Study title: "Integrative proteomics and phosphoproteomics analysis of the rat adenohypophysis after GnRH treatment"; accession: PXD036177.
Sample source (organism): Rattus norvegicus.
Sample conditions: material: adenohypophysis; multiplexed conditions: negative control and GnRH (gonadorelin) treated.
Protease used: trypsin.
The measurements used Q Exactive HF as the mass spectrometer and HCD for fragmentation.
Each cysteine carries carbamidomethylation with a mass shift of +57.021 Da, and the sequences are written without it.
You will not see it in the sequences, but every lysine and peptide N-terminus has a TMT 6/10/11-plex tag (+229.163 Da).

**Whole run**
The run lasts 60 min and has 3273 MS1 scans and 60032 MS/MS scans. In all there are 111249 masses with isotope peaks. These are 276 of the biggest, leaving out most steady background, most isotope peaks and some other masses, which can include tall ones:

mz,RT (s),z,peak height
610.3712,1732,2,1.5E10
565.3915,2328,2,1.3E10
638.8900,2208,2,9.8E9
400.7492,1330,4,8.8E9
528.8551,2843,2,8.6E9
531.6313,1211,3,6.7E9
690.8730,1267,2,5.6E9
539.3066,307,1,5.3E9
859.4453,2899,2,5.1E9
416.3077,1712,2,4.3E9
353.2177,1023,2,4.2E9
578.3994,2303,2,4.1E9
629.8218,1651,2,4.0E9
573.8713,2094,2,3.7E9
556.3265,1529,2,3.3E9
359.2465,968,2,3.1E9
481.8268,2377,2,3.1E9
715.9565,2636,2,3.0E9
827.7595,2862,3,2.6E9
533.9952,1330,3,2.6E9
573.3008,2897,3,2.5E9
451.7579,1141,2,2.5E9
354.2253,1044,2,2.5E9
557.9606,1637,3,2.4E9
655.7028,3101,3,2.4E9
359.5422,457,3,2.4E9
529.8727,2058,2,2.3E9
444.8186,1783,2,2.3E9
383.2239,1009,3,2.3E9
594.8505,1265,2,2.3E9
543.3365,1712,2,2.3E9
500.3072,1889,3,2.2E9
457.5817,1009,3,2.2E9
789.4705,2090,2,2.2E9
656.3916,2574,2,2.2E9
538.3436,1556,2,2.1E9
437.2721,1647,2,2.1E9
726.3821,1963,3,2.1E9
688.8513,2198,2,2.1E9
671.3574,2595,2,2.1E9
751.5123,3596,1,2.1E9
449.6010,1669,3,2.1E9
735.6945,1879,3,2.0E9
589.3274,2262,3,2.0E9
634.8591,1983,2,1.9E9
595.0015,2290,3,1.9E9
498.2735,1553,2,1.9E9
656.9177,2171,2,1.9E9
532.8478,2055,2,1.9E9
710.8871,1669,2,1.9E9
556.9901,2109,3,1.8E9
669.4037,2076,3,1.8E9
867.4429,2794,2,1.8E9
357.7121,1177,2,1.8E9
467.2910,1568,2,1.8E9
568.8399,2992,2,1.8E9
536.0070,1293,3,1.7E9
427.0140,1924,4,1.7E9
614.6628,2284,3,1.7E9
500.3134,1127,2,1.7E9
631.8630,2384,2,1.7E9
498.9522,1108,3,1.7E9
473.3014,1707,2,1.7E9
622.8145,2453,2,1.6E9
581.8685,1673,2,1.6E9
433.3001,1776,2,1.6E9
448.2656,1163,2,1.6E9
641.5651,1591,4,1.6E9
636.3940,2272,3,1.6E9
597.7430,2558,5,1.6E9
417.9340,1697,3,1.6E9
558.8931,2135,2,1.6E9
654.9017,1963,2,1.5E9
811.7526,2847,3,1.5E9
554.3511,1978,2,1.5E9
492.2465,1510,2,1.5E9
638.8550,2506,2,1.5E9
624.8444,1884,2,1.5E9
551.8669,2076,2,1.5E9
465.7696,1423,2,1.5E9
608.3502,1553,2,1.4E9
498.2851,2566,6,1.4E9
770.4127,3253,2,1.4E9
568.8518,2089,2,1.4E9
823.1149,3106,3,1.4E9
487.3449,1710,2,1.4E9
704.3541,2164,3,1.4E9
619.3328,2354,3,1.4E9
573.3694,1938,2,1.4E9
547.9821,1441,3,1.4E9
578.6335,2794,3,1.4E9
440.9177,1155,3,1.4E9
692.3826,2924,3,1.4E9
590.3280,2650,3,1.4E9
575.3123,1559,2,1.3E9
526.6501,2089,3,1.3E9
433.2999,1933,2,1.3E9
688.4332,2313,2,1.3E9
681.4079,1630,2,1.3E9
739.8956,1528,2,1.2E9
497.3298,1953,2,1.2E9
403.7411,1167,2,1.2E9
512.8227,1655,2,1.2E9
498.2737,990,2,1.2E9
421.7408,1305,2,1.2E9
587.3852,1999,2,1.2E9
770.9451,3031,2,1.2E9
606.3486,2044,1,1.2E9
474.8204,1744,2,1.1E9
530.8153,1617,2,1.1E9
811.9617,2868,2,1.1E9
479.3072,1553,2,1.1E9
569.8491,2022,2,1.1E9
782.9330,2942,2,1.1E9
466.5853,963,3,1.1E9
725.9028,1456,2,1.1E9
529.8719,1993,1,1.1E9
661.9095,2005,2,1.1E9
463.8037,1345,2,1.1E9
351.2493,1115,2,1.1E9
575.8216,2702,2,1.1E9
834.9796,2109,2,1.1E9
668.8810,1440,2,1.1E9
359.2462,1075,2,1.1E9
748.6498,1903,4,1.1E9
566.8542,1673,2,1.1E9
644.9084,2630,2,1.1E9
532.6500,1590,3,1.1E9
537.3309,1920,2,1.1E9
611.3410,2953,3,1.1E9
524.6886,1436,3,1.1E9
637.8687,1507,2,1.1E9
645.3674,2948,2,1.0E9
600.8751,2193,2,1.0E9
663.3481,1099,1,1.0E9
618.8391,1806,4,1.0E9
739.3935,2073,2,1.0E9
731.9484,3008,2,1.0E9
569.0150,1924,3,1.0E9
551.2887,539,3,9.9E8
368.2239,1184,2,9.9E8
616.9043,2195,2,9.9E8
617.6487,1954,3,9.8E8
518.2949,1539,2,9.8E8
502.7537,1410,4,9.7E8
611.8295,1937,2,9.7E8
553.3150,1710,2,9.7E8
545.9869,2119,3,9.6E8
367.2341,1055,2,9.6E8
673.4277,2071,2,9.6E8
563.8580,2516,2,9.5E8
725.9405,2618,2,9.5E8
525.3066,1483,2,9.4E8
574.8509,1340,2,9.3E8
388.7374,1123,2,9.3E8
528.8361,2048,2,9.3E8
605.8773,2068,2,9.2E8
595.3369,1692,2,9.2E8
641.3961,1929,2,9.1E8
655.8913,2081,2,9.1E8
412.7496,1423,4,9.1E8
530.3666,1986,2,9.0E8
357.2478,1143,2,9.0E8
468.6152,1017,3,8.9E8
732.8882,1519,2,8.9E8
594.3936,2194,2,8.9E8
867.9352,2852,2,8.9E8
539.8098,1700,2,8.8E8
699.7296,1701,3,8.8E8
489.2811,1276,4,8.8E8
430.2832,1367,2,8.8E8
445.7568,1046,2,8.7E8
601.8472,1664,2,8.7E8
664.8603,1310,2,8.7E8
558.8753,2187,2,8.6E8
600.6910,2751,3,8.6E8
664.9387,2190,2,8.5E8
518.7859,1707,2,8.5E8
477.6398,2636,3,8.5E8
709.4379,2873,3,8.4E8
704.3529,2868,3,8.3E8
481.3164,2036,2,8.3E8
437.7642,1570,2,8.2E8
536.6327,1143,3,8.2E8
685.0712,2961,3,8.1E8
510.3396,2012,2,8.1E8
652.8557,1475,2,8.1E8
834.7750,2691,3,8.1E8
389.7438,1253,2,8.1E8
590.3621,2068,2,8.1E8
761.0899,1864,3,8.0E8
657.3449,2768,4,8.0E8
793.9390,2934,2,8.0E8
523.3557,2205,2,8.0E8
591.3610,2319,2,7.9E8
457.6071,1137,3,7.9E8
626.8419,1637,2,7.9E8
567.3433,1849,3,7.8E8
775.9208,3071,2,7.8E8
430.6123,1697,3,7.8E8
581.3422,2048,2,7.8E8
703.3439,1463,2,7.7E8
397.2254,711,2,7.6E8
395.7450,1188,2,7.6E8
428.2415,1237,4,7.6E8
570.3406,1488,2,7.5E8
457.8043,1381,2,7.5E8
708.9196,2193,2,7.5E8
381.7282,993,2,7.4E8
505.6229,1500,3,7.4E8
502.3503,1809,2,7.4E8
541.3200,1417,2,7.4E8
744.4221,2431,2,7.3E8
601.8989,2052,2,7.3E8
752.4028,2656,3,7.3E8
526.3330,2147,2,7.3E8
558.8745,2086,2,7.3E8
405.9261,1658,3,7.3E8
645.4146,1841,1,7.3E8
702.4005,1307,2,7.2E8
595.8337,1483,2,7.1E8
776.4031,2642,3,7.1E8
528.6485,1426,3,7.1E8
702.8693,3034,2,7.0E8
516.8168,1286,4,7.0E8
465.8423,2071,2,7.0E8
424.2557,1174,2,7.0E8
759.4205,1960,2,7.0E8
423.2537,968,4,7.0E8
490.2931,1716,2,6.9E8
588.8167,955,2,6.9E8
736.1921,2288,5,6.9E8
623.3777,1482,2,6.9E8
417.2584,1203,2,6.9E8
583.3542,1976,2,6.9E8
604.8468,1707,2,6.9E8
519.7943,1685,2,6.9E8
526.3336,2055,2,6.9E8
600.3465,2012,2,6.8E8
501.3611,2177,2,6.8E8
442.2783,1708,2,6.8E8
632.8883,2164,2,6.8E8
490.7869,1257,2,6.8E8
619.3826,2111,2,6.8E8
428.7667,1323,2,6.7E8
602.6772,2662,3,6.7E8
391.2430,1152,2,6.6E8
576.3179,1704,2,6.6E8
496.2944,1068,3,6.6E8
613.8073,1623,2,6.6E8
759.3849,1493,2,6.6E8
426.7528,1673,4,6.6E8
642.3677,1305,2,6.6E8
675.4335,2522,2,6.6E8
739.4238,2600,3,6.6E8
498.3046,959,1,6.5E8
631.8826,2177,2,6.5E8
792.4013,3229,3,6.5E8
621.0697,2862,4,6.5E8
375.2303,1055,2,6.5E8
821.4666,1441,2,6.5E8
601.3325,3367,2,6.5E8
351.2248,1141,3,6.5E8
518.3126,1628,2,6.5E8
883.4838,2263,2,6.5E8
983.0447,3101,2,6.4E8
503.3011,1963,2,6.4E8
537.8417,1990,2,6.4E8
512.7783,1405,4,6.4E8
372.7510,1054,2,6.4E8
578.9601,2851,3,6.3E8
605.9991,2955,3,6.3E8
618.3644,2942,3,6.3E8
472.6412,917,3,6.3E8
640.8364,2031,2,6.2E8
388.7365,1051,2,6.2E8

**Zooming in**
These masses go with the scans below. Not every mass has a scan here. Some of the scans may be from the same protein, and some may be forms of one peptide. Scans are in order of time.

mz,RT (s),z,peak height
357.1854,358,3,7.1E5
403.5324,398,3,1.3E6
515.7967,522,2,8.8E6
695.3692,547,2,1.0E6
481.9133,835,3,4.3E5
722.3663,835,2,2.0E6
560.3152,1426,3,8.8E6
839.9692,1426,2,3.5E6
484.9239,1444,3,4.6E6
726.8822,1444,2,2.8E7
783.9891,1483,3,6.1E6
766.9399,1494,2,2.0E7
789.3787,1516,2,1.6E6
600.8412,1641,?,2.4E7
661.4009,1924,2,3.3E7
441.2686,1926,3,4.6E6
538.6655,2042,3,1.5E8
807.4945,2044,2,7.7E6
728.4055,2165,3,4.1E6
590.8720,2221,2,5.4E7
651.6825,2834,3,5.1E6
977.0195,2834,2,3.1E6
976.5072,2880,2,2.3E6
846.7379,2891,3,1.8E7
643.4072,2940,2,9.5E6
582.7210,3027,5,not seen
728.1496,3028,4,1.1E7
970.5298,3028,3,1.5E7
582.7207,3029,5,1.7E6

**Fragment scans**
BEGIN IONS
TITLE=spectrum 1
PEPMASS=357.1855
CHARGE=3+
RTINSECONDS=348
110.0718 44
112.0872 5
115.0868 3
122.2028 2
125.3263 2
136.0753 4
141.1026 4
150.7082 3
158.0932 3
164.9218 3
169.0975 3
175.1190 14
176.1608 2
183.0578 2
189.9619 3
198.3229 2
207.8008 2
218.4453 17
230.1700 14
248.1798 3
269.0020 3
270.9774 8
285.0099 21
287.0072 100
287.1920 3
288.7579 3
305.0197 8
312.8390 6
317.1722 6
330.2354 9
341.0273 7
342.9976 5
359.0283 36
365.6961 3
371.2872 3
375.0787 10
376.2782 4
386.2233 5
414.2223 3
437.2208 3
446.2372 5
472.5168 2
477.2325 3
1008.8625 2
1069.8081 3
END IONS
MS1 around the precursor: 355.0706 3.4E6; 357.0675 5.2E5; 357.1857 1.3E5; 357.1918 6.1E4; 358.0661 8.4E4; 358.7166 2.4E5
Labelled peaks: 110.0718: imm(H); 112.0872: imm(R-NH3); 230.1700: cleaved tag; 317.1722: b3++; 365.6961: b4++; 414.2223: b5++; 477.2325: b2
Match: SCRPPHS (confidence 0.50) / something unlisted (confidence 0.50)
From: ADAMTS-like protein 2 (Adamtsl2, A6JTK4), if the peptide is right

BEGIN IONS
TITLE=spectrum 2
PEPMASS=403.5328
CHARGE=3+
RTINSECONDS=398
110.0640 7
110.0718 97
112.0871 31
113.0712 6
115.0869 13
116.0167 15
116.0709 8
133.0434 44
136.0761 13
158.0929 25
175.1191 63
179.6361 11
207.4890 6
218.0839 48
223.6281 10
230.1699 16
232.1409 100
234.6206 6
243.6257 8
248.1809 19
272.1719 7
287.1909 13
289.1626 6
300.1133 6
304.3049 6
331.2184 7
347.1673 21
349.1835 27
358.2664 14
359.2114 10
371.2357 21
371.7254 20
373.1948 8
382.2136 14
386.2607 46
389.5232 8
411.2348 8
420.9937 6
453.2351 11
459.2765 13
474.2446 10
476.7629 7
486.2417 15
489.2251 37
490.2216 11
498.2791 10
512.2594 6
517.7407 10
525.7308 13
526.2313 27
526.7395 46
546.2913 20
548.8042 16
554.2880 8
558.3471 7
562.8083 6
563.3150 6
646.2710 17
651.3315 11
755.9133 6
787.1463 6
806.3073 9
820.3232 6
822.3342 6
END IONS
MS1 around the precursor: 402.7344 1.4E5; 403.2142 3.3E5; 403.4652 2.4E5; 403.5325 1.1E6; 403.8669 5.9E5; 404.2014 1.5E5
Labelled peaks: 112.0871: imm(R-NH3); 133.0434: imm(C(cam)); 158.0929: y1-NH3; 175.1191: y1; 230.1699: cleaved tag; 232.1409: y2; 243.6257: y4-NH3++; 287.1909: b1; 347.1673: y3; 358.2664: a2; 386.2607: b2; 486.2417: y4-NH3; 489.2251: b6++; 517.7407: b7++; 546.2913: b3; 646.2710: y5-NH3; 806.3073: y6-NH3
Match: GVCCRDGR (confidence 0.90)
From: Progranulin (Grn, P23785)

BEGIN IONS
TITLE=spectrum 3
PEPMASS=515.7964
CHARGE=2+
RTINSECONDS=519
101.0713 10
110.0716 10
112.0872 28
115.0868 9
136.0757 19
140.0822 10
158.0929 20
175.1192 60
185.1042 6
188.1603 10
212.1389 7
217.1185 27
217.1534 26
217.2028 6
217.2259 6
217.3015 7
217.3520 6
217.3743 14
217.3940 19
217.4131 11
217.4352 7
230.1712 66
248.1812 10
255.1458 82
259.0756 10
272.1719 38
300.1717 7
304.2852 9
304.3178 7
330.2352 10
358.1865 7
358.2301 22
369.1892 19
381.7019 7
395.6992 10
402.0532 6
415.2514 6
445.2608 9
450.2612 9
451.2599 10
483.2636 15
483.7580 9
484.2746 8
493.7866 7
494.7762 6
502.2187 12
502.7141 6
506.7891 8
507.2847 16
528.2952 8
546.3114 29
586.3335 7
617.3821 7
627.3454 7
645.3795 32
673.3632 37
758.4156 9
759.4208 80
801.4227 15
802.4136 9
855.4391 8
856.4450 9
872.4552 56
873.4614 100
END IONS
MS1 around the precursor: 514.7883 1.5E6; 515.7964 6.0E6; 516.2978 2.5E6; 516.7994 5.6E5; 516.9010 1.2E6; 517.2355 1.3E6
Labelled peaks: 101.0713: imm(Q); 112.0872: imm(R-NH3); 158.0929: y1-NH3; 175.1192: y1; 230.1712: cleaved tag; 255.1458: y2-NH3; 272.1719: y2; 330.2352: a1; 358.2301: b1; 369.1892: y3-NH3; 445.2608: b2; 506.7891: precursor-H2O++; 507.2847: precursor-NH3++; 528.2952: b3-H2O; 546.3114: b3; 586.3335: y5; 617.3821: a4; 645.3795: b4; 673.3632: y6; 759.4208: b5
Match: QSTVNPR (confidence 0.99)
From: Elongator complex protein 2 (Elp2, Q496Z0)

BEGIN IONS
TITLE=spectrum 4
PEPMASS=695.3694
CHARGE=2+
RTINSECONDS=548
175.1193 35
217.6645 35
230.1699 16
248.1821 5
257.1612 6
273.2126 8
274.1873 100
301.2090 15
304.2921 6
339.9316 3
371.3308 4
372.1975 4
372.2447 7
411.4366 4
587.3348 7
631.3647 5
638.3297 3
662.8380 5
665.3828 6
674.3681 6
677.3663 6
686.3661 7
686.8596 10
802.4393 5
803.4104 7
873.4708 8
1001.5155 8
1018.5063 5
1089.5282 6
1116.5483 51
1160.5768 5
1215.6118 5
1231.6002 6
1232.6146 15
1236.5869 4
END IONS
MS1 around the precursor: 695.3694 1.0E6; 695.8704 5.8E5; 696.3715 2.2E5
Labelled peaks: 175.1193: y1; 230.1699: cleaved tag; 257.1612: y2-NH3; 273.2126: a1; 274.1873: y2; 301.2090: b1; 372.2447: b2; 587.3348: b4; 674.3681: b5; 686.3661: precursor-H2O++; 686.8596: precursor-NH3++; 802.4393: b6; 803.4104: y7; 873.4708: b7; 1001.5155: b8; 1018.5063: y9; 1089.5282: y10; 1116.5483: b9; 1215.6118: b10
Match: AASQSQAQDVR (confidence 0.99)
From: Isocitrate dehydrogenase [NAD] subunit beta, mitochondrial (Idh3B, Q68FX0)

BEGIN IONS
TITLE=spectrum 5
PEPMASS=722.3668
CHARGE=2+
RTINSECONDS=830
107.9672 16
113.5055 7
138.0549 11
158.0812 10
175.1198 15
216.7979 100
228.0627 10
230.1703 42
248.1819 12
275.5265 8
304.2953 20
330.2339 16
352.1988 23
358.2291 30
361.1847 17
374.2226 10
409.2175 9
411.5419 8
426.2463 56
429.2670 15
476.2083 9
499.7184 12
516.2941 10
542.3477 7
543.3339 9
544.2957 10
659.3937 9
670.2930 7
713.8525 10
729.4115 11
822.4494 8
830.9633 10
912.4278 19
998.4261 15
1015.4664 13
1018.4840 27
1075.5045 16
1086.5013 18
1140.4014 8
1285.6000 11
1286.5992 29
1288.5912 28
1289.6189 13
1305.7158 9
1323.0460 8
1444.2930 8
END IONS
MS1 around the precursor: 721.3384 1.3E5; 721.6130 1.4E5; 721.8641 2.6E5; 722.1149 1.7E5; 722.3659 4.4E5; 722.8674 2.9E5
Labelled peaks: 175.1198: y1; 230.1703: cleaved tag; 330.2339: a1; 352.1988: y3-NH3; 358.2291: b1; 409.2175: y4-NH3; 426.2463: y4; 429.2670: b2; 499.7184: y10-NH3++; 516.2941: b3; 713.8525: precursor-NH3++; 729.4115: b6; 1015.4664: y10; 1018.4840: b8; 1075.5045: b9; 1086.5013: y11
Match: QASGGVCEGPPR (confidence 0.99)
From: ADAMTS-like protein 2 (Adamtsl2, A6JTK4)

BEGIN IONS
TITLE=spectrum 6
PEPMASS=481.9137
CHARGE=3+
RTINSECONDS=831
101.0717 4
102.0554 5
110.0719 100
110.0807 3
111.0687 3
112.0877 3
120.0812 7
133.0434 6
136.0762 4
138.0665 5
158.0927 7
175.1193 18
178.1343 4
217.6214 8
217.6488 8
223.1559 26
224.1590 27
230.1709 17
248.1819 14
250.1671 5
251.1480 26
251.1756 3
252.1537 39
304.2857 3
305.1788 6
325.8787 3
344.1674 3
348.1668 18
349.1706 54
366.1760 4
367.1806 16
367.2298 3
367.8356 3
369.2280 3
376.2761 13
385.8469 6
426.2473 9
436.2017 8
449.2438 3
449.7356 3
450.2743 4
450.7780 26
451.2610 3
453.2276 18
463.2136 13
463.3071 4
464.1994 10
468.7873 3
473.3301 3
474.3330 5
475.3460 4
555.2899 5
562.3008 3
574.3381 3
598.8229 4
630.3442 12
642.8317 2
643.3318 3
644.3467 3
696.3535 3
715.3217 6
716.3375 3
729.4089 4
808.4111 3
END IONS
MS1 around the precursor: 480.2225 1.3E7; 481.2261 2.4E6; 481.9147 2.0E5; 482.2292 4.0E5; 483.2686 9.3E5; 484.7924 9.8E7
Same neutral mass as scan 5, at another charge and at about the same time. The peaks in common include scan 5's b6, y1 and y4.
Labelled peaks: 101.0717: imm(Q); 102.0554: imm(E); 112.0877: imm(R-NH3); 133.0434: imm(C(cam)); 158.0927: y1-NH3; 175.1193: y1; 230.1709: cleaved tag; 369.2280: y3; 426.2473: y4; 555.2899: y5; 630.3442: b5; 715.3217: y6; 729.4089: b6
Match: QASGGVCEGPPR (confidence 0.90)
From: ADAMTS-like protein 2 (Adamtsl2, A6JTK4)

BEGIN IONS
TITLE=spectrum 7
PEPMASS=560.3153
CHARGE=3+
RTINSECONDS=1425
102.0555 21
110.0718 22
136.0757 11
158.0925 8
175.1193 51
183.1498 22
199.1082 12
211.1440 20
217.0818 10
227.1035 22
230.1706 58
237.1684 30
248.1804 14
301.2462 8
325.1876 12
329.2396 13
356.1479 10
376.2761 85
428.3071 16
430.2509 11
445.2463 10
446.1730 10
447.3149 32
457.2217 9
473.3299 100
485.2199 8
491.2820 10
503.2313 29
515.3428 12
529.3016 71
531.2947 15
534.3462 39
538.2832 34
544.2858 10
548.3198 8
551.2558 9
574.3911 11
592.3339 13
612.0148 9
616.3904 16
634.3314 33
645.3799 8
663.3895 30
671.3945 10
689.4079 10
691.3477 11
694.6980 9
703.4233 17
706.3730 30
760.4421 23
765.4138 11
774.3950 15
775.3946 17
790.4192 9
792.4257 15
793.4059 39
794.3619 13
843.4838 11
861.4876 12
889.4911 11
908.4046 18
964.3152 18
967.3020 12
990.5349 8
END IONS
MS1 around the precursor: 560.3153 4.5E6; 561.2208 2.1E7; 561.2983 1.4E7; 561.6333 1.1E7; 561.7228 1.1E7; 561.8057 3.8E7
Labelled peaks: 102.0555: imm(E); 230.1706: cleaved tag; 237.1684: y2++; 301.2462: a1; 329.2396: b1; 376.2761: y1; 428.3071: b2; 473.3299: y2; 515.3428: b3; 616.3904: b4; 671.3945: y4-H2O; 689.4079: y4; 703.4233: b5; 760.4421: b6; 843.4838: b7-H2O; 861.4876: b7; 990.5349: b8
Match: VVSTSGTEDTPK (confidence 0.99)
From: Patatin-like phospholipase domain containing 6 (Pnpla6, M0R715)
Probably co-isolated: NFTNSPEESAK, charge 3, m/z 561.30; its peaks: 447.3149: y2; 491.2820: b2; 534.3462: y3; 592.3339: b3; 663.3895: y4; 706.3730: b4; 793.4059: b5; 889.4911: y6

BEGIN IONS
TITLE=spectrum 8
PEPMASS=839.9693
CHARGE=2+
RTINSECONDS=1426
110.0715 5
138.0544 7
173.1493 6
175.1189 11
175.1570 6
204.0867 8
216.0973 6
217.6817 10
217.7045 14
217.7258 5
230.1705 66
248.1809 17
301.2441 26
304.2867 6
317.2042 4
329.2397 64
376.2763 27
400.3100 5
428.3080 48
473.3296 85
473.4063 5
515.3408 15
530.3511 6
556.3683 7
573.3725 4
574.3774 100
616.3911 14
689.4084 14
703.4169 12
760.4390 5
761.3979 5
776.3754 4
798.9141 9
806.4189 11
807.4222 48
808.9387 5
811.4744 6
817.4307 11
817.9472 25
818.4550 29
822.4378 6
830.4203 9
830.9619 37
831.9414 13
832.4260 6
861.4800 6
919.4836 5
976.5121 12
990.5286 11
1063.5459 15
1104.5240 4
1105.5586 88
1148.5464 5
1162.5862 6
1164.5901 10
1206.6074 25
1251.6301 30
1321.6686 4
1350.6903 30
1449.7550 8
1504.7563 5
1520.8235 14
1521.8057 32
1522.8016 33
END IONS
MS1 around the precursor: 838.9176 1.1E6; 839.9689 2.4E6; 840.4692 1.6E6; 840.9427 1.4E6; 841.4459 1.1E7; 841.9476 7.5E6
The same neutral mass as scan 7, at another charge and at about the same time. Recurring here: that scan's b4, b5, b6, b7, b8, y1, y2 and y4.
Labelled peaks: 230.1705: cleaved tag; 301.2441: a1; 329.2397: b1; 376.2763: y1; 400.3100: a2; 428.3080: b2; 473.3296: y2; 515.3408: b3; 556.3683: y3-H2O; 574.3774: y3; 616.3911: b4; 689.4084: y4; 703.4169: b5; 760.4390: b6; 818.4550: y5; 830.9619: precursor-H2O++; 861.4800: b7; 919.4836: y6; 976.5121: y7; 990.5286: b8; 1063.5459: y8; 1105.5586: b9; 1164.5901: y9; 1206.6074: b10; 1251.6301: y10; 1350.6903: y11
Match: VVSTSGTEDTPK (confidence 0.99)
From: Patatin-like phospholipase domain containing 6 (Pnpla6, M0R715)

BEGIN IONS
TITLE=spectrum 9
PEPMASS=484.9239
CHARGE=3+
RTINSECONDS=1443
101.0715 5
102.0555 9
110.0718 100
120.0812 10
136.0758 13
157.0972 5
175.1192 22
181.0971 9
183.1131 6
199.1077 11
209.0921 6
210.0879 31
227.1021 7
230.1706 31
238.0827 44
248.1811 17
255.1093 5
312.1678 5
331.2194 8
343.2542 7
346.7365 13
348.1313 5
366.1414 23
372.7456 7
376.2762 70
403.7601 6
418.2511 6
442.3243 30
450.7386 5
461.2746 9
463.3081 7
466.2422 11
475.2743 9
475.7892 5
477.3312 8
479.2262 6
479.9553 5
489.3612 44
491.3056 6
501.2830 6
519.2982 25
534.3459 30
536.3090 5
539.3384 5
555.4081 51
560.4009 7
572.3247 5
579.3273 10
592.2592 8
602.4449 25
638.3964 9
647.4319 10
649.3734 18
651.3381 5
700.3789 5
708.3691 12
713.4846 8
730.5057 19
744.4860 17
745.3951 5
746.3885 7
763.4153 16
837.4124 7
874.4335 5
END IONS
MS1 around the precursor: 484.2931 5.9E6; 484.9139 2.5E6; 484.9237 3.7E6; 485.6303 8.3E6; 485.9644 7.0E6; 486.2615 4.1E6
Labelled peaks: 101.0715: imm(Q); 102.0555: imm(E); 136.0758: imm(Y); 175.1192: y1; 230.1706: cleaved tag; 418.2511: b2; 466.2422: y3; 491.3056: a3; 501.2830: b3-H2O; 519.2982: b3; 579.3273: y4; 708.3691: y5; 745.3951: b5; 837.4124: y6; 874.4335: b6
Match: STTPEELYQR (confidence 0.90)
From: NBAS subunit of NRZ tethering complex (Nbas, F1M0U5)
Probably co-isolated: LVIHNDGTK, charge 3, m/z 485.63; its peaks: 376.2762: y1; 442.3243: b2; 534.3459: y3; 555.4081: b3; 649.3734: y4; 763.4153: y5

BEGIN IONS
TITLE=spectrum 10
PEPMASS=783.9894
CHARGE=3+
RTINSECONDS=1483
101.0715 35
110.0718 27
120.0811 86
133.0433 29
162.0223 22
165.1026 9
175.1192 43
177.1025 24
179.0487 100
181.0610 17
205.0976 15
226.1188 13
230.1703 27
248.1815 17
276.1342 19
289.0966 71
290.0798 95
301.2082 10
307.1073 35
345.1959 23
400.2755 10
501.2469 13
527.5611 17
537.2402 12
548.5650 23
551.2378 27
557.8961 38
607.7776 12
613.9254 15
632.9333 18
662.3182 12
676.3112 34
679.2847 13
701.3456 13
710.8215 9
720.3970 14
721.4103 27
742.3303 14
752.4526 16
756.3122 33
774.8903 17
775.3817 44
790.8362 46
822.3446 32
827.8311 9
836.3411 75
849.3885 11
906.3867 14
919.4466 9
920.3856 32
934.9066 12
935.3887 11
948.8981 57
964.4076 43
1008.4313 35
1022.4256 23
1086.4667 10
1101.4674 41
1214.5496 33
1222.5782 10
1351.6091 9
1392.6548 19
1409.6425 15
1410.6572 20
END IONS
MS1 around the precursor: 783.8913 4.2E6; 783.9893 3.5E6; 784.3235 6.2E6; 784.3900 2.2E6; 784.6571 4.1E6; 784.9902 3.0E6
Labelled peaks: 101.0715: imm(Q); 110.0718: imm(H); 120.0811: imm(F); 133.0433: imm(C(cam)); 177.1025: int(GF-CO); 179.0487: y1; 205.0976: int(GF); 226.1188: int(PAG); 230.1703: cleaved tag; 276.1342: int(FQ); 289.0966: y2-H2O; 290.0798: y2-NH3; 301.2082: b1; 307.1073: y2; 400.2755: b2; 501.2469: int(PAGFQ); 551.2378: b7++; 607.7776: b8++; 676.3112: b9++; 679.2847: y6; 836.3411: b11++; 849.3885: b5; 920.3856: b13++; 948.8981: b14++; 964.4076: b6; 1022.4256: b15++; 1086.4667: b16++; 1101.4674: b7; 1214.5496: b8; 1351.6091: b9
Match: AVCCEDHIHCCPAGFQC (confidence 0.99)
From: Progranulin (Grn, P23785)

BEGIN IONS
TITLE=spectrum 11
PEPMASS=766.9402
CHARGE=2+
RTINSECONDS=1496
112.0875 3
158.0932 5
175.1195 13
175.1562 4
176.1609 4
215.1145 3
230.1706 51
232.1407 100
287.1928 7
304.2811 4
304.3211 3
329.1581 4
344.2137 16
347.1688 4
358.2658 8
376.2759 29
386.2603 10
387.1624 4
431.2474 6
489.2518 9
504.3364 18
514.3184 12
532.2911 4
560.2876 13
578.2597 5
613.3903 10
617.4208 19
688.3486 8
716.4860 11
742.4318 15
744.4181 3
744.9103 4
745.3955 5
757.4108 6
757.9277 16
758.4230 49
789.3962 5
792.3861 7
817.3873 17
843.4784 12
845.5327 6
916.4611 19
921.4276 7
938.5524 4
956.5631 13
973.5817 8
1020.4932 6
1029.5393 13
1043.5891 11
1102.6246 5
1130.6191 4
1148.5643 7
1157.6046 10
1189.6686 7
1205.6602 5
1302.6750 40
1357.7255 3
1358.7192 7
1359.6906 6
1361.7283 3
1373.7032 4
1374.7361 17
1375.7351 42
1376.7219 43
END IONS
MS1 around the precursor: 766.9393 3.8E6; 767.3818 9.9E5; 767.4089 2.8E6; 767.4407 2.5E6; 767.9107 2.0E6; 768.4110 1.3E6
Labelled peaks: 230.1706: cleaved tag; 344.2137: b1; 358.2658: y1-H2O; 376.2759: y1; 431.2474: b2; 504.3364: y2; 532.2911: a3; 560.2876: b3; 617.4208: y3; 688.3486: b4; 716.4860: y4; 757.9277: precursor-H2O++; 758.4230: precursor-NH3++; 789.3962: a5; 817.3873: b5; 845.5327: y5; 916.4611: b6; 956.5631: y6-NH3; 973.5817: y6; 1029.5393: b7; 1102.6246: y7; 1157.6046: b8; 1189.6686: y8
Match: NSEQEVLQK (confidence 0.99)
From: NBAS subunit of NRZ tethering complex (Nbas, F1M0U5)
Probably co-isolated: GVQVETISSGDGR, charge 2, m/z 767.41; its peaks: 175.1195: y1; 232.1407: y2; 347.1688: y3; 386.2603: b2; 514.3184: b3; 613.3903: b4; 742.4318: b5; 792.3861: y8; 843.4784: b6; 921.4276: y9; 1020.4932: y10; 1043.5891: b8; 1148.5643: y11; 1302.6750: b11; 1359.6906: b12

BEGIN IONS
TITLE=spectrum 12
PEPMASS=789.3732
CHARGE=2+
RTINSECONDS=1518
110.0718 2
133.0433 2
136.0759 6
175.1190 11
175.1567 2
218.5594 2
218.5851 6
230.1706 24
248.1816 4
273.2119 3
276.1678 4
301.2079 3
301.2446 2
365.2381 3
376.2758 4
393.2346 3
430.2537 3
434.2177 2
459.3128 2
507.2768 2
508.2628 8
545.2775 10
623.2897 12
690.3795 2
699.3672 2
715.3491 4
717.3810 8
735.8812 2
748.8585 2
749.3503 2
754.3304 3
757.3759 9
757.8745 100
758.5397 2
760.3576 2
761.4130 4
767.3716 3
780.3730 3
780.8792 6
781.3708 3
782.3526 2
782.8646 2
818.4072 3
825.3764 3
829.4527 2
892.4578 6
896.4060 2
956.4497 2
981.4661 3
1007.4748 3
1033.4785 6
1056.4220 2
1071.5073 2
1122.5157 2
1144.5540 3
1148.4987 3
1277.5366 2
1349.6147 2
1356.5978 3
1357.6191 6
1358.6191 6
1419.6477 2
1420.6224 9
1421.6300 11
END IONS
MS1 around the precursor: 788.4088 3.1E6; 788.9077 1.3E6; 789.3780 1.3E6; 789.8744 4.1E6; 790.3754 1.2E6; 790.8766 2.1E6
Labelled peaks: 133.0433: imm(C(cam)); 136.0759: imm(Y); 175.1190: y1; 230.1706: cleaved tag; 273.2119: a1; 301.2079: b1; 430.2537: b2; 434.2177: y3; 545.2775: b3; 760.3576: y5; 780.3730: precursor-H2O++; 780.8792: precursor-NH3++; 818.4072: b6; 981.4661: b7; 1033.4785: y8; 1144.5540: b8; 1148.4987: y9; 1277.5366: y10
Match: AEDTATYYCVR (confidence 0.90)
From: Ig-like domain-containing protein (A0ABK0LJD4)

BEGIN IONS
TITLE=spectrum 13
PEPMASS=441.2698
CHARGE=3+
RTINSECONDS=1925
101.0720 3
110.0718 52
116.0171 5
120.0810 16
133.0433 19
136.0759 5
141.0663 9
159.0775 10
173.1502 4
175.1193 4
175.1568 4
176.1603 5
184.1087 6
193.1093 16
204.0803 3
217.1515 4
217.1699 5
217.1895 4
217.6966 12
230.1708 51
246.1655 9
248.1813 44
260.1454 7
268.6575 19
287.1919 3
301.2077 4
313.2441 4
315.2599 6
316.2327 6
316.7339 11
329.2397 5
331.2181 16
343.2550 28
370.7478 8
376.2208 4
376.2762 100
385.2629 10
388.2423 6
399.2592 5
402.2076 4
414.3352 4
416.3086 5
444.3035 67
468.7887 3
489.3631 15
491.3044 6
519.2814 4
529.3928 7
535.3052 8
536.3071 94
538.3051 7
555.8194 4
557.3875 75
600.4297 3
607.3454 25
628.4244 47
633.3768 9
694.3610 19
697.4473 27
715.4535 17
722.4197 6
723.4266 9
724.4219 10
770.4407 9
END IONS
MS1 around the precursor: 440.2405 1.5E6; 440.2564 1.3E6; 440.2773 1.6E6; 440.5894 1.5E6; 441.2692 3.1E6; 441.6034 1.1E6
Labelled peaks: 133.0433: imm(C(cam)); 141.0663: int(AS-H2O); 159.0775: int(AS); 230.1708: cleaved tag; 260.1454: y2-NH3++; 268.6575: y2++; 331.2181: b1; 376.2762: y1; 416.3086: a2; 444.3035: b2; 519.2814: y2-NH3; 529.3928: a3; 536.3071: y2; 557.3875: b3; 600.4297: a4; 607.3454: y3; 628.4244: b4; 697.4473: b5-H2O; 715.4535: b5
Match: TLLASACK (confidence 0.99)
From: Elongator complex protein 2 (Elp2, Q496Z0)

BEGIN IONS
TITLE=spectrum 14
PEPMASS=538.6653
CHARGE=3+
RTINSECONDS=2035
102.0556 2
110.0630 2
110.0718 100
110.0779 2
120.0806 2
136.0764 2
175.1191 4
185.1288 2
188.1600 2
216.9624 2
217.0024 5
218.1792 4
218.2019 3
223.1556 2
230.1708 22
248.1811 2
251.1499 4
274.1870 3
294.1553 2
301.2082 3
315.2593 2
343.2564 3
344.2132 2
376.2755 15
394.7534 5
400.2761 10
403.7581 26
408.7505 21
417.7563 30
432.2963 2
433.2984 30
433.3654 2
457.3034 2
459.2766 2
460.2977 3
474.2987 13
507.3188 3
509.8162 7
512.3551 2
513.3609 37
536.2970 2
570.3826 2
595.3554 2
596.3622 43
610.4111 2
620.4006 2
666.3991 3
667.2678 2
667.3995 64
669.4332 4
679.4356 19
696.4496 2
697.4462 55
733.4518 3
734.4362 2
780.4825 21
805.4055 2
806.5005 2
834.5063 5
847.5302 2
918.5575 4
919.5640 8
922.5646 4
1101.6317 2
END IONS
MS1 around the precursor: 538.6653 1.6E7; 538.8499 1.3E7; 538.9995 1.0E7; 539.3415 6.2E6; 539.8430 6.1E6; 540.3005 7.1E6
Labelled peaks: 110.0718: imm(H); 136.0764: imm(Y); 185.1288: int(LA); 223.1556: int(HL-CO); 230.1708: cleaved tag; 251.1499: int(HL); 301.2082: b1; 376.2755: y1; 400.2761: b2; 408.7505: b6-H2O++; 417.7563: b6++; 433.2984: y2; 459.2766: y6++; 474.2987: b7++; 509.8162: b8++; 513.3609: b3; 596.3622: y3; 610.4111: b4; 667.3995: y4; 679.4356: b5-H2O; 697.4462: b5; 780.4825: y5; 834.5063: b6; 1101.6317: y8
Match: AVIPSHLAYGK (confidence 0.99)
From: peptidylprolyl isomerase (Fkbp11, A6KCA2)

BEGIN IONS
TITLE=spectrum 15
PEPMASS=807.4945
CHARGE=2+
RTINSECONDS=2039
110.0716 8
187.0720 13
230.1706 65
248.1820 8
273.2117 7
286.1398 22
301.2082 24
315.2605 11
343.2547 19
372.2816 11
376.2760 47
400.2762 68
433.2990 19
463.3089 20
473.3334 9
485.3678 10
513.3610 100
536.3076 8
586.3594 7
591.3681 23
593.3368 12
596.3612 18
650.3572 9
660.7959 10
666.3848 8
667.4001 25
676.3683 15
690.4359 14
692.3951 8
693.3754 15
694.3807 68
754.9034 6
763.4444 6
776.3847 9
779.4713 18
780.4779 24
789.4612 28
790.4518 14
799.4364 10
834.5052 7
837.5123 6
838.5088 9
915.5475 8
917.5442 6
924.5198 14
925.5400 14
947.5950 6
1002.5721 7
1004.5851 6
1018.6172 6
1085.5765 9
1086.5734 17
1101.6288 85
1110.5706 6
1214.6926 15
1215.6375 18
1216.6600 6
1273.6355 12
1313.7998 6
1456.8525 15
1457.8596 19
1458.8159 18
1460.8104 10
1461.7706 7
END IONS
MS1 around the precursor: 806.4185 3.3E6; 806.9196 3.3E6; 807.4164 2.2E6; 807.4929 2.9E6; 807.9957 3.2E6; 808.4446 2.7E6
The same neutral mass as scan 14, in a different charge state and at about the same time. The peaks in common include scan 14's b3, b6, y1, y2, y3, y4, y5 and y8.
Labelled peaks: 110.0716: imm(H); 230.1706: cleaved tag; 273.2117: a1; 301.2082: b1; 372.2816: a2; 376.2760: y1; 400.2762: b2; 433.2990: y2; 485.3678: a3; 513.3610: b3; 596.3612: y3; 667.4001: y4; 780.4779: y5; 834.5052: b6; 917.5442: y6; 947.5950: b7; 1004.5851: y7; 1018.6172: b8; 1101.6288: y8
Match: AVIPSHLAYGK (confidence 0.99)
From: peptidylprolyl isomerase (Fkbp11, A6KCA2)

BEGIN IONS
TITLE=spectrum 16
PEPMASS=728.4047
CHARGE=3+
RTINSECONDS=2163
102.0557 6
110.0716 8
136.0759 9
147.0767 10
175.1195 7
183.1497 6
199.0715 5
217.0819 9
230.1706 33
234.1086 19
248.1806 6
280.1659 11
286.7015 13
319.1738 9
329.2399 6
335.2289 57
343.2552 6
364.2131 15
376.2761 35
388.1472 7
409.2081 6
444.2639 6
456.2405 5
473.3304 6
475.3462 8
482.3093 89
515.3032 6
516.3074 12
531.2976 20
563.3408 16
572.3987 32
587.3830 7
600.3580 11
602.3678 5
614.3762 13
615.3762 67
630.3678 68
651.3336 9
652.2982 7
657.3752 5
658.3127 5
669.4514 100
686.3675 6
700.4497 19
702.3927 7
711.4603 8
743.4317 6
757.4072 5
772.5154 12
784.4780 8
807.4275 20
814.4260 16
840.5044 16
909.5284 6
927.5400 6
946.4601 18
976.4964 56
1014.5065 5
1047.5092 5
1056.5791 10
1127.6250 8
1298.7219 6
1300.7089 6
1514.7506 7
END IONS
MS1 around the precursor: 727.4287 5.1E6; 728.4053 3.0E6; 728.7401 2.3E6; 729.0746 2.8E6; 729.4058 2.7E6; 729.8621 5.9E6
Labelled peaks: 102.0557: imm(E); 230.1706: cleaved tag; 286.7015: y3++; 335.2289: y4++; 376.2761: y1; 388.1472: int(SGQD); 409.2081: int(DPPV); 475.3462: y2; 531.2976: b3; 572.3987: y3; 602.3678: a4; 630.3678: b4; 669.4514: y4; 784.4780: y5; 840.5044: b6; 909.5284: b7-H2O; 927.5400: b7; 1056.5791: b8; 1127.6250: b9; 1514.7506: b13
Match: TAEVPLSEASGQDPPVK (confidence 0.99)
From: Regulatory factor X5 (Rfx5, A0ABK0L0N8)
Probably co-isolated: SPSGGAAGPLLTPSQSLDGSR, charge 3, m/z 728.72; its peaks: 175.1195: y1; 319.1738: y3; 686.3675: b6; 757.4072: b7; 814.4260: b8; 946.4601: y9; 1047.5092: y10

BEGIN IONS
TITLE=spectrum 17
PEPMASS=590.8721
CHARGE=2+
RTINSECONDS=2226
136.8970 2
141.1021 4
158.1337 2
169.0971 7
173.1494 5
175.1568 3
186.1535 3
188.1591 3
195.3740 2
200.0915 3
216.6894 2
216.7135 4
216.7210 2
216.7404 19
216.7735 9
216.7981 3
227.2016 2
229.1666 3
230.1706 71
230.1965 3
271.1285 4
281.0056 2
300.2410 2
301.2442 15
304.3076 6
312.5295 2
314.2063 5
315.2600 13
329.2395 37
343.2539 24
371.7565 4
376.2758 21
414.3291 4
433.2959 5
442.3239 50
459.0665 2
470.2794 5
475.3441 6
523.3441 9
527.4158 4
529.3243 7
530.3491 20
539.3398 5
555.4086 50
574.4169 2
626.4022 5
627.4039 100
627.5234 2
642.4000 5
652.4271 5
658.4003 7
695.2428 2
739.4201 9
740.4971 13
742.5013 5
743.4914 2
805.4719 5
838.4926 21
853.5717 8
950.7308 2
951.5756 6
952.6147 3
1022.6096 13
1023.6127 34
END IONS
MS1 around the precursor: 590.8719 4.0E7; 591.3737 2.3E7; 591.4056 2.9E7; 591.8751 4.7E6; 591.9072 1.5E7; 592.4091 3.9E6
Labelled peaks: no assignments
Match: unidentified

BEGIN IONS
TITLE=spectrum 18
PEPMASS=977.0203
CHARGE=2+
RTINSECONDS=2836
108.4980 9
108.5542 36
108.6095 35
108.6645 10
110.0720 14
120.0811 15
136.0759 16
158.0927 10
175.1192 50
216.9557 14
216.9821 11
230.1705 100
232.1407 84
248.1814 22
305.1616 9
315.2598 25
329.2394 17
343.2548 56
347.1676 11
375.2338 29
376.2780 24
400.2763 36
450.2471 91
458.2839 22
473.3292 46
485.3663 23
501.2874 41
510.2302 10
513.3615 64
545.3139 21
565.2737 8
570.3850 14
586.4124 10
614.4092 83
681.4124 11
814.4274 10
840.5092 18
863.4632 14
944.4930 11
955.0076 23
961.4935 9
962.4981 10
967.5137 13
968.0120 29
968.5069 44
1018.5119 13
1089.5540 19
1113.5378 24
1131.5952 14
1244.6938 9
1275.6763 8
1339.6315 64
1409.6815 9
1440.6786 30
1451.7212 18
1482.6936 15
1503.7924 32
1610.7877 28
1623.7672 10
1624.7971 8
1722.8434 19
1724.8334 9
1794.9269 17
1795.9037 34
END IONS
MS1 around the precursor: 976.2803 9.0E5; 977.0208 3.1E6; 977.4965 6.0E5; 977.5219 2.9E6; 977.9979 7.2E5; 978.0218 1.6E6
Labelled peaks: 120.0811: imm(F); 136.0759: imm(Y); 158.0927: y1-NH3; 175.1192: y1; 230.1705: cleaved tag; 305.1616: y2-NH3; 315.2598: a1; 343.2548: b1; 400.2763: b2; 450.2471: y3; 485.3663: a3; 513.3615: b3; 565.2737: y4; 586.4124: a4; 614.4092: b4; 840.5092: b6; 968.0120: precursor-H2O++; 968.5069: precursor-NH3++; 1113.5378: y9; 1275.6763: b10; 1339.6315: y11; 1440.6786: y12; 1503.7924: b12; 1610.7877: y14
Match: LGITPEGQSYLDQFR (confidence 0.99)
From: WASH complex subunit 4 (Washc4, A0ABK0LHS6)

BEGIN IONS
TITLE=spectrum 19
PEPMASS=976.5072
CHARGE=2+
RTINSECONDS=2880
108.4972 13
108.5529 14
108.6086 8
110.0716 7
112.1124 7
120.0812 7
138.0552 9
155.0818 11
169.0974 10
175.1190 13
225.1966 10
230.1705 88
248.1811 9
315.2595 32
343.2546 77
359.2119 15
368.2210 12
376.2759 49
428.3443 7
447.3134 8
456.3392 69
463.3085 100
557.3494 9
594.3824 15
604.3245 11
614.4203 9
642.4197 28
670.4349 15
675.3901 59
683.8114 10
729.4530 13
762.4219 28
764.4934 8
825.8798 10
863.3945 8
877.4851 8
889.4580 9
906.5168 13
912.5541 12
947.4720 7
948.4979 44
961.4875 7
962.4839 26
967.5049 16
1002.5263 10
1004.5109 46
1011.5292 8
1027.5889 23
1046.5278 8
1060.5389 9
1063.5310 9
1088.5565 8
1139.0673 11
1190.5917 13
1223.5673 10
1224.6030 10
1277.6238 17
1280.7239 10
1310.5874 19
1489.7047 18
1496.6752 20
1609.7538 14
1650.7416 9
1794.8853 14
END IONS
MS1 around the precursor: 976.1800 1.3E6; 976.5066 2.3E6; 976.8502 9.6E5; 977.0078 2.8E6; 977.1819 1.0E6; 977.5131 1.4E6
Labelled peaks: 230.1705: cleaved tag; 315.2595: a1; 343.2546: b1; 376.2759: y1; 428.3443: a2; 456.3392: b2; 463.3085: y2; 614.4203: a3; 642.4197: b3; 675.3901: y4; 729.4530: b4; 762.4219: y5; 948.4979: y6; 967.5049: precursor-H2O++; 1004.5109: b6; 1063.5310: y7; 1190.5917: b7; 1223.5673: y8; 1277.6238: b8; 1310.5874: y9; 1489.7047: b10; 1496.6752: y10; 1609.7538: y11
Match: IIWSCDWSPDSK (confidence 0.99)
From: Elongator complex protein 2 (Elp2, Q496Z0)

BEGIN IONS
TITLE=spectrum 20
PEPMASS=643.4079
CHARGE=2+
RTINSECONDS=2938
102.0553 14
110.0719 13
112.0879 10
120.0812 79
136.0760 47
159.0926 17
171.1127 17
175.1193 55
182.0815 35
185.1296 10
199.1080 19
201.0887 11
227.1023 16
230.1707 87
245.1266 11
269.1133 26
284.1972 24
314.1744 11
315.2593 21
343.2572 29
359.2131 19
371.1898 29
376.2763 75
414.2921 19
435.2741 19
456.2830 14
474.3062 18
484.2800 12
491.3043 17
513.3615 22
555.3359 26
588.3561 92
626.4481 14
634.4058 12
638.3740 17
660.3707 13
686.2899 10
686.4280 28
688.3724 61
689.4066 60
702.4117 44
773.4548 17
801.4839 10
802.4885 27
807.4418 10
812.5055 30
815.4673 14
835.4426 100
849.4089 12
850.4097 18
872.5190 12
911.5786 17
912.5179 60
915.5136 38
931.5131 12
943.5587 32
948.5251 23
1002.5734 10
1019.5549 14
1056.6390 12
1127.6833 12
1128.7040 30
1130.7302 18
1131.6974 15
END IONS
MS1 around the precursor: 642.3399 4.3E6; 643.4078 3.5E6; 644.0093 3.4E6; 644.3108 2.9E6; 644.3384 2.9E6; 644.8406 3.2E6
Labelled peaks: 102.0553: imm(E); 112.0879: imm(R-NH3); 175.1193: y1; 230.1707: cleaved tag; 245.1266: y2-NH3; 315.2593: a1; 343.2572: b1; 414.2921: b2; 474.3062: y4; 513.3615: b3; 626.4481: b4; 634.4058: precursor-H2O++; 660.3707: y6; 773.4548: y7; 812.5055: b6; 872.5190: y8; 911.5786: b7; 943.5587: y9
Match: LAVIGEVLSR (confidence 0.99)
From: Mitofusin-1 (Mfn1, Q8R4Z9)

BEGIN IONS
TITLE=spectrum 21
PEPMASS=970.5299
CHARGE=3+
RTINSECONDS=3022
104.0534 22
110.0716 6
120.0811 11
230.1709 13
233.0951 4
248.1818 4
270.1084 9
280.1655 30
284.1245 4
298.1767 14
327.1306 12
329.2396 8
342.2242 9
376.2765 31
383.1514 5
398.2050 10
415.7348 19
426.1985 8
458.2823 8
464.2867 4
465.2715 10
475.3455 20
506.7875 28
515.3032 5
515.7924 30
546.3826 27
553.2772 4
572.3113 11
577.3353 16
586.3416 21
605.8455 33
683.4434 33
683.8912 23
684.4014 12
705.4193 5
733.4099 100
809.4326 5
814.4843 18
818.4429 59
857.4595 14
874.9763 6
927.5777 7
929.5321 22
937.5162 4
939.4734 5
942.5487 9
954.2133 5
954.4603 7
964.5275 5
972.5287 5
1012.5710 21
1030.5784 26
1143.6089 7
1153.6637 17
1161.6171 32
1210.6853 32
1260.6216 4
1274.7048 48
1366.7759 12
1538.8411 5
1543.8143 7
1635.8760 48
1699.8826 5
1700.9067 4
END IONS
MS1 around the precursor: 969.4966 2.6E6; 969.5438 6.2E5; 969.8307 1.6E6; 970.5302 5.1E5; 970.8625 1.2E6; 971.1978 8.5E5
Labelled peaks: 104.0534: imm(M); 110.0716: imm(H); 120.0811: imm(F); 230.1709: cleaved tag; 233.0951: int(TM); 270.1084: int(PGD); 280.1655: int(PVT-H2O); 284.1245: int(GPE); 298.1767: int(PVT); 327.1306: int(PGDG); 329.2396: b1; 342.2242: y4++; 376.2765: y1; 426.1985: int(PGDGV); 458.2823: b2; 464.2867: y6++; 475.3455: y2; 515.3032: b3; 546.3826: y3; 577.3353: y8++; 586.3416: b4; 605.8455: y9++; 683.4434: y4; 683.8912: y11++; 705.4193: a5; 733.4099: b5; 809.4326: y14-H2O++; 814.4843: y5; 818.4429: y14++; 874.9763: y15++; 929.5321: b7; 964.5275: precursor-H2O+++; 1012.5710: b8-H2O; 1030.5784: b8; 1143.6089: b9-H2O; 1153.6637: y8; 1161.6171: b9; 1210.6853: y9; 1274.7048: b10; 1366.7759: y11; 1543.8143: b13; 1635.8760: y14; 1699.8826: b15
Match: VEGAFPVTMLPGDGVGPELMHAVK (confidence 0.99)
From: Isocitrate dehydrogenase [NAD] subunit beta, mitochondrial (Idh3B, Q68FX0)

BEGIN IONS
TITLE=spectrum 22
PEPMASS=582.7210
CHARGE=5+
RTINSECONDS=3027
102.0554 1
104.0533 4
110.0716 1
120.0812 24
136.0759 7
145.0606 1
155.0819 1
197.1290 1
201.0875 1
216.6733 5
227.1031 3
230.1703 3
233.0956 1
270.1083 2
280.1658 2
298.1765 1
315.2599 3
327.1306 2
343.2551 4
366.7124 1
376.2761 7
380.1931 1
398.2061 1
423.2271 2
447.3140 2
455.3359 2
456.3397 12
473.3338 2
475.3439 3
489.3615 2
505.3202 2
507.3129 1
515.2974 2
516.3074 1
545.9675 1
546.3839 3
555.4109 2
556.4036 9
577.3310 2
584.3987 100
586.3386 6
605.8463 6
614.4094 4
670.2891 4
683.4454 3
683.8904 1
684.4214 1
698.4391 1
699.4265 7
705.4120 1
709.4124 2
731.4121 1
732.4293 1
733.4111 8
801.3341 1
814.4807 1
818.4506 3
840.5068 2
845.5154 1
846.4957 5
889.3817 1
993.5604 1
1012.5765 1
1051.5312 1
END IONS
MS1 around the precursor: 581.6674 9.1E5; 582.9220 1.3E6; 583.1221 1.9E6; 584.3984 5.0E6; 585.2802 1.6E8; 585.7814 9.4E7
The same neutral mass as scan 21, at another charge and at about the same time. Recurring here: scan 21's y2, y3, y4, y5, y8++, y9++, y11++ and y14++.
Labelled peaks: 102.0554: imm(E); 104.0533: imm(M); 110.0716: imm(H); 120.0812: imm(F); 230.1703: cleaved tag; 270.1083: int(PGD); 280.1658: int(PVT-H2O); 298.1765: int(PVT); 327.1306: int(PGDG); 376.2761: y1; 475.3439: y2; 515.2974: b3; 545.9675: y14+++; 546.3839: y3; 577.3310: y8++; 586.3386: b4; 605.8463: y9++; 683.4454: y4; 683.8904: y11++; 705.4120: a5; 733.4111: b5; 814.4807: y5; 818.4506: y14++; 1012.5765: b8-H2O
Match: VEGAFPVTMLPGDGVGPELMHAVK (confidence 0.99)
From: Isocitrate dehydrogenase [NAD] subunit beta, mitochondrial (Idh3B, Q68FX0)

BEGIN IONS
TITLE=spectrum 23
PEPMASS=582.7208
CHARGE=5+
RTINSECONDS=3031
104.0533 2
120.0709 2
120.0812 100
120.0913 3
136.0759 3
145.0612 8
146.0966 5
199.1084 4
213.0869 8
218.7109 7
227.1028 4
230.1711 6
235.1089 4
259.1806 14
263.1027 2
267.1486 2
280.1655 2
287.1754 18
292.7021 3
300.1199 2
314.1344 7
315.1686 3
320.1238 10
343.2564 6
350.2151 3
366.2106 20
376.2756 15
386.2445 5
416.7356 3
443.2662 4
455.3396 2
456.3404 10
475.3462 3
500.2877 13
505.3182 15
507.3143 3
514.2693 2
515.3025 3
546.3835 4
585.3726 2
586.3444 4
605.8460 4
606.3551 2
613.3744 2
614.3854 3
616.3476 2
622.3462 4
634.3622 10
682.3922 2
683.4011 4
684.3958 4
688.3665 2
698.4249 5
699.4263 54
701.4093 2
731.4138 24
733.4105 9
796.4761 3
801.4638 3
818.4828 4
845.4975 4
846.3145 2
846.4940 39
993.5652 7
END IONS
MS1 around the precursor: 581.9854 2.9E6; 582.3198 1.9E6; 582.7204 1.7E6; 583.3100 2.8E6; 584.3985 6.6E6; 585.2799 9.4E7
Same neutral mass as scan 21, at another charge and at about the same time. Recurring here: scan 21's b3, b4, b5, y1, y2, y3 and y9++.
Labelled peaks: 104.0533: imm(M); 120.0812: imm(F); 230.1711: cleaved tag; 376.2756: y1; 475.3462: y2; 515.3025: b3; 546.3835: y3; 586.3444: b4; 605.8460: y9++; 733.4105: b5
Match: VEGAFPVTMLPGDGVGPELMHAVK (confidence 0.90)
From: Isocitrate dehydrogenase [NAD] subunit beta, mitochondrial (Idh3B, Q68FX0)

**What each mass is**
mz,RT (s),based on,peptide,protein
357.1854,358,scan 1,SCRPPHS (only a guess),"Adamtsl2, if the peptide is right"
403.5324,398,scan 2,GVCCRDGR,Grn
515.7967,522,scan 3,QSTVNPR,Elp2
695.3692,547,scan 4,AASQSQAQDVR,Idh3B
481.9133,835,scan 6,QASGGVCEGPPR,Adamtsl2
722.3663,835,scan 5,QASGGVCEGPPR,Adamtsl2
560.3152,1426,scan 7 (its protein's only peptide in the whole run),VVSTSGTEDTPK,Pnpla6 (rests on one peptide)
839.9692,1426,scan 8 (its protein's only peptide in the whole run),VVSTSGTEDTPK,Pnpla6 (rests on one peptide)
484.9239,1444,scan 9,STTPEELYQR,Nbas
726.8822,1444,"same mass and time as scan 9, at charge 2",STTPEELYQR,Nbas
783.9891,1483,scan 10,AVCCEDHIHCCPAGFQC,Grn
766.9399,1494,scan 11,NSEQEVLQK,Nbas
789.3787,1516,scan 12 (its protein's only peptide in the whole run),AEDTATYYCVR,Ig-like domain-containing protein (A0ABK0LJD4) (rests on one peptide)
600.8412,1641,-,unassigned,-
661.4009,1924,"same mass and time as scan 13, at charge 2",TLLASACK,Elp2
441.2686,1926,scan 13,TLLASACK,Elp2
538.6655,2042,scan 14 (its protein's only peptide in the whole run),AVIPSHLAYGK,Fkbp11 (rests on one peptide)
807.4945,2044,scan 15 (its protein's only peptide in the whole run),AVIPSHLAYGK,Fkbp11 (rests on one peptide)
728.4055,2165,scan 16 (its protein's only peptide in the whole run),TAEVPLSEASGQDPPVK,Rfx5 (rests on one peptide)
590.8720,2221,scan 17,unassigned,-
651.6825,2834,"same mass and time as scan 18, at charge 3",LGITPEGQSYLDQFR,Washc4
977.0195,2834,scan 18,LGITPEGQSYLDQFR,Washc4
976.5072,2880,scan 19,IIWSCDWSPDSK,Elp2
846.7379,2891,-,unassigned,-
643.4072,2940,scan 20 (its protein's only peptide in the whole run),LAVIGEVLSR,Mfn1 (rests on one peptide)
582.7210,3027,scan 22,VEGAFPVTMLPGDGVGPELMHAVK,Idh3B
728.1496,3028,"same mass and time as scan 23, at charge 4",VEGAFPVTMLPGDGVGPELMHAVK,Idh3B
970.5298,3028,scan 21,VEGAFPVTMLPGDGVGPELMHAVK,Idh3B
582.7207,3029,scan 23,VEGAFPVTMLPGDGVGPELMHAVK,Idh3B

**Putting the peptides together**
- Scans 2 and 10: 2 peptides of Progranulin (Grn, P23785). These scans cover residues 309-325 and 544-551 of its 588 residues.
- Scans 3, 13 and 19: 3 peptides of Elongator complex protein 2 (Elp2, Q496Z0). These scans cover residues 369-375, 578-585 and 669-680 of its 821 residues.
- Scans 4, 21, 22 and 23: 2 peptides of Isocitrate dehydrogenase [NAD] subunit beta, mitochondrial (Idh3B, Q68FX0). These scans cover residues 34-68 of its 385 residues.
- Scans 9 and 11: 2 peptides of NBAS subunit of NRZ tethering complex (Nbas, F1M0U5). These scans cover residues 557-566 and 2000-2008 of its 2393 residues.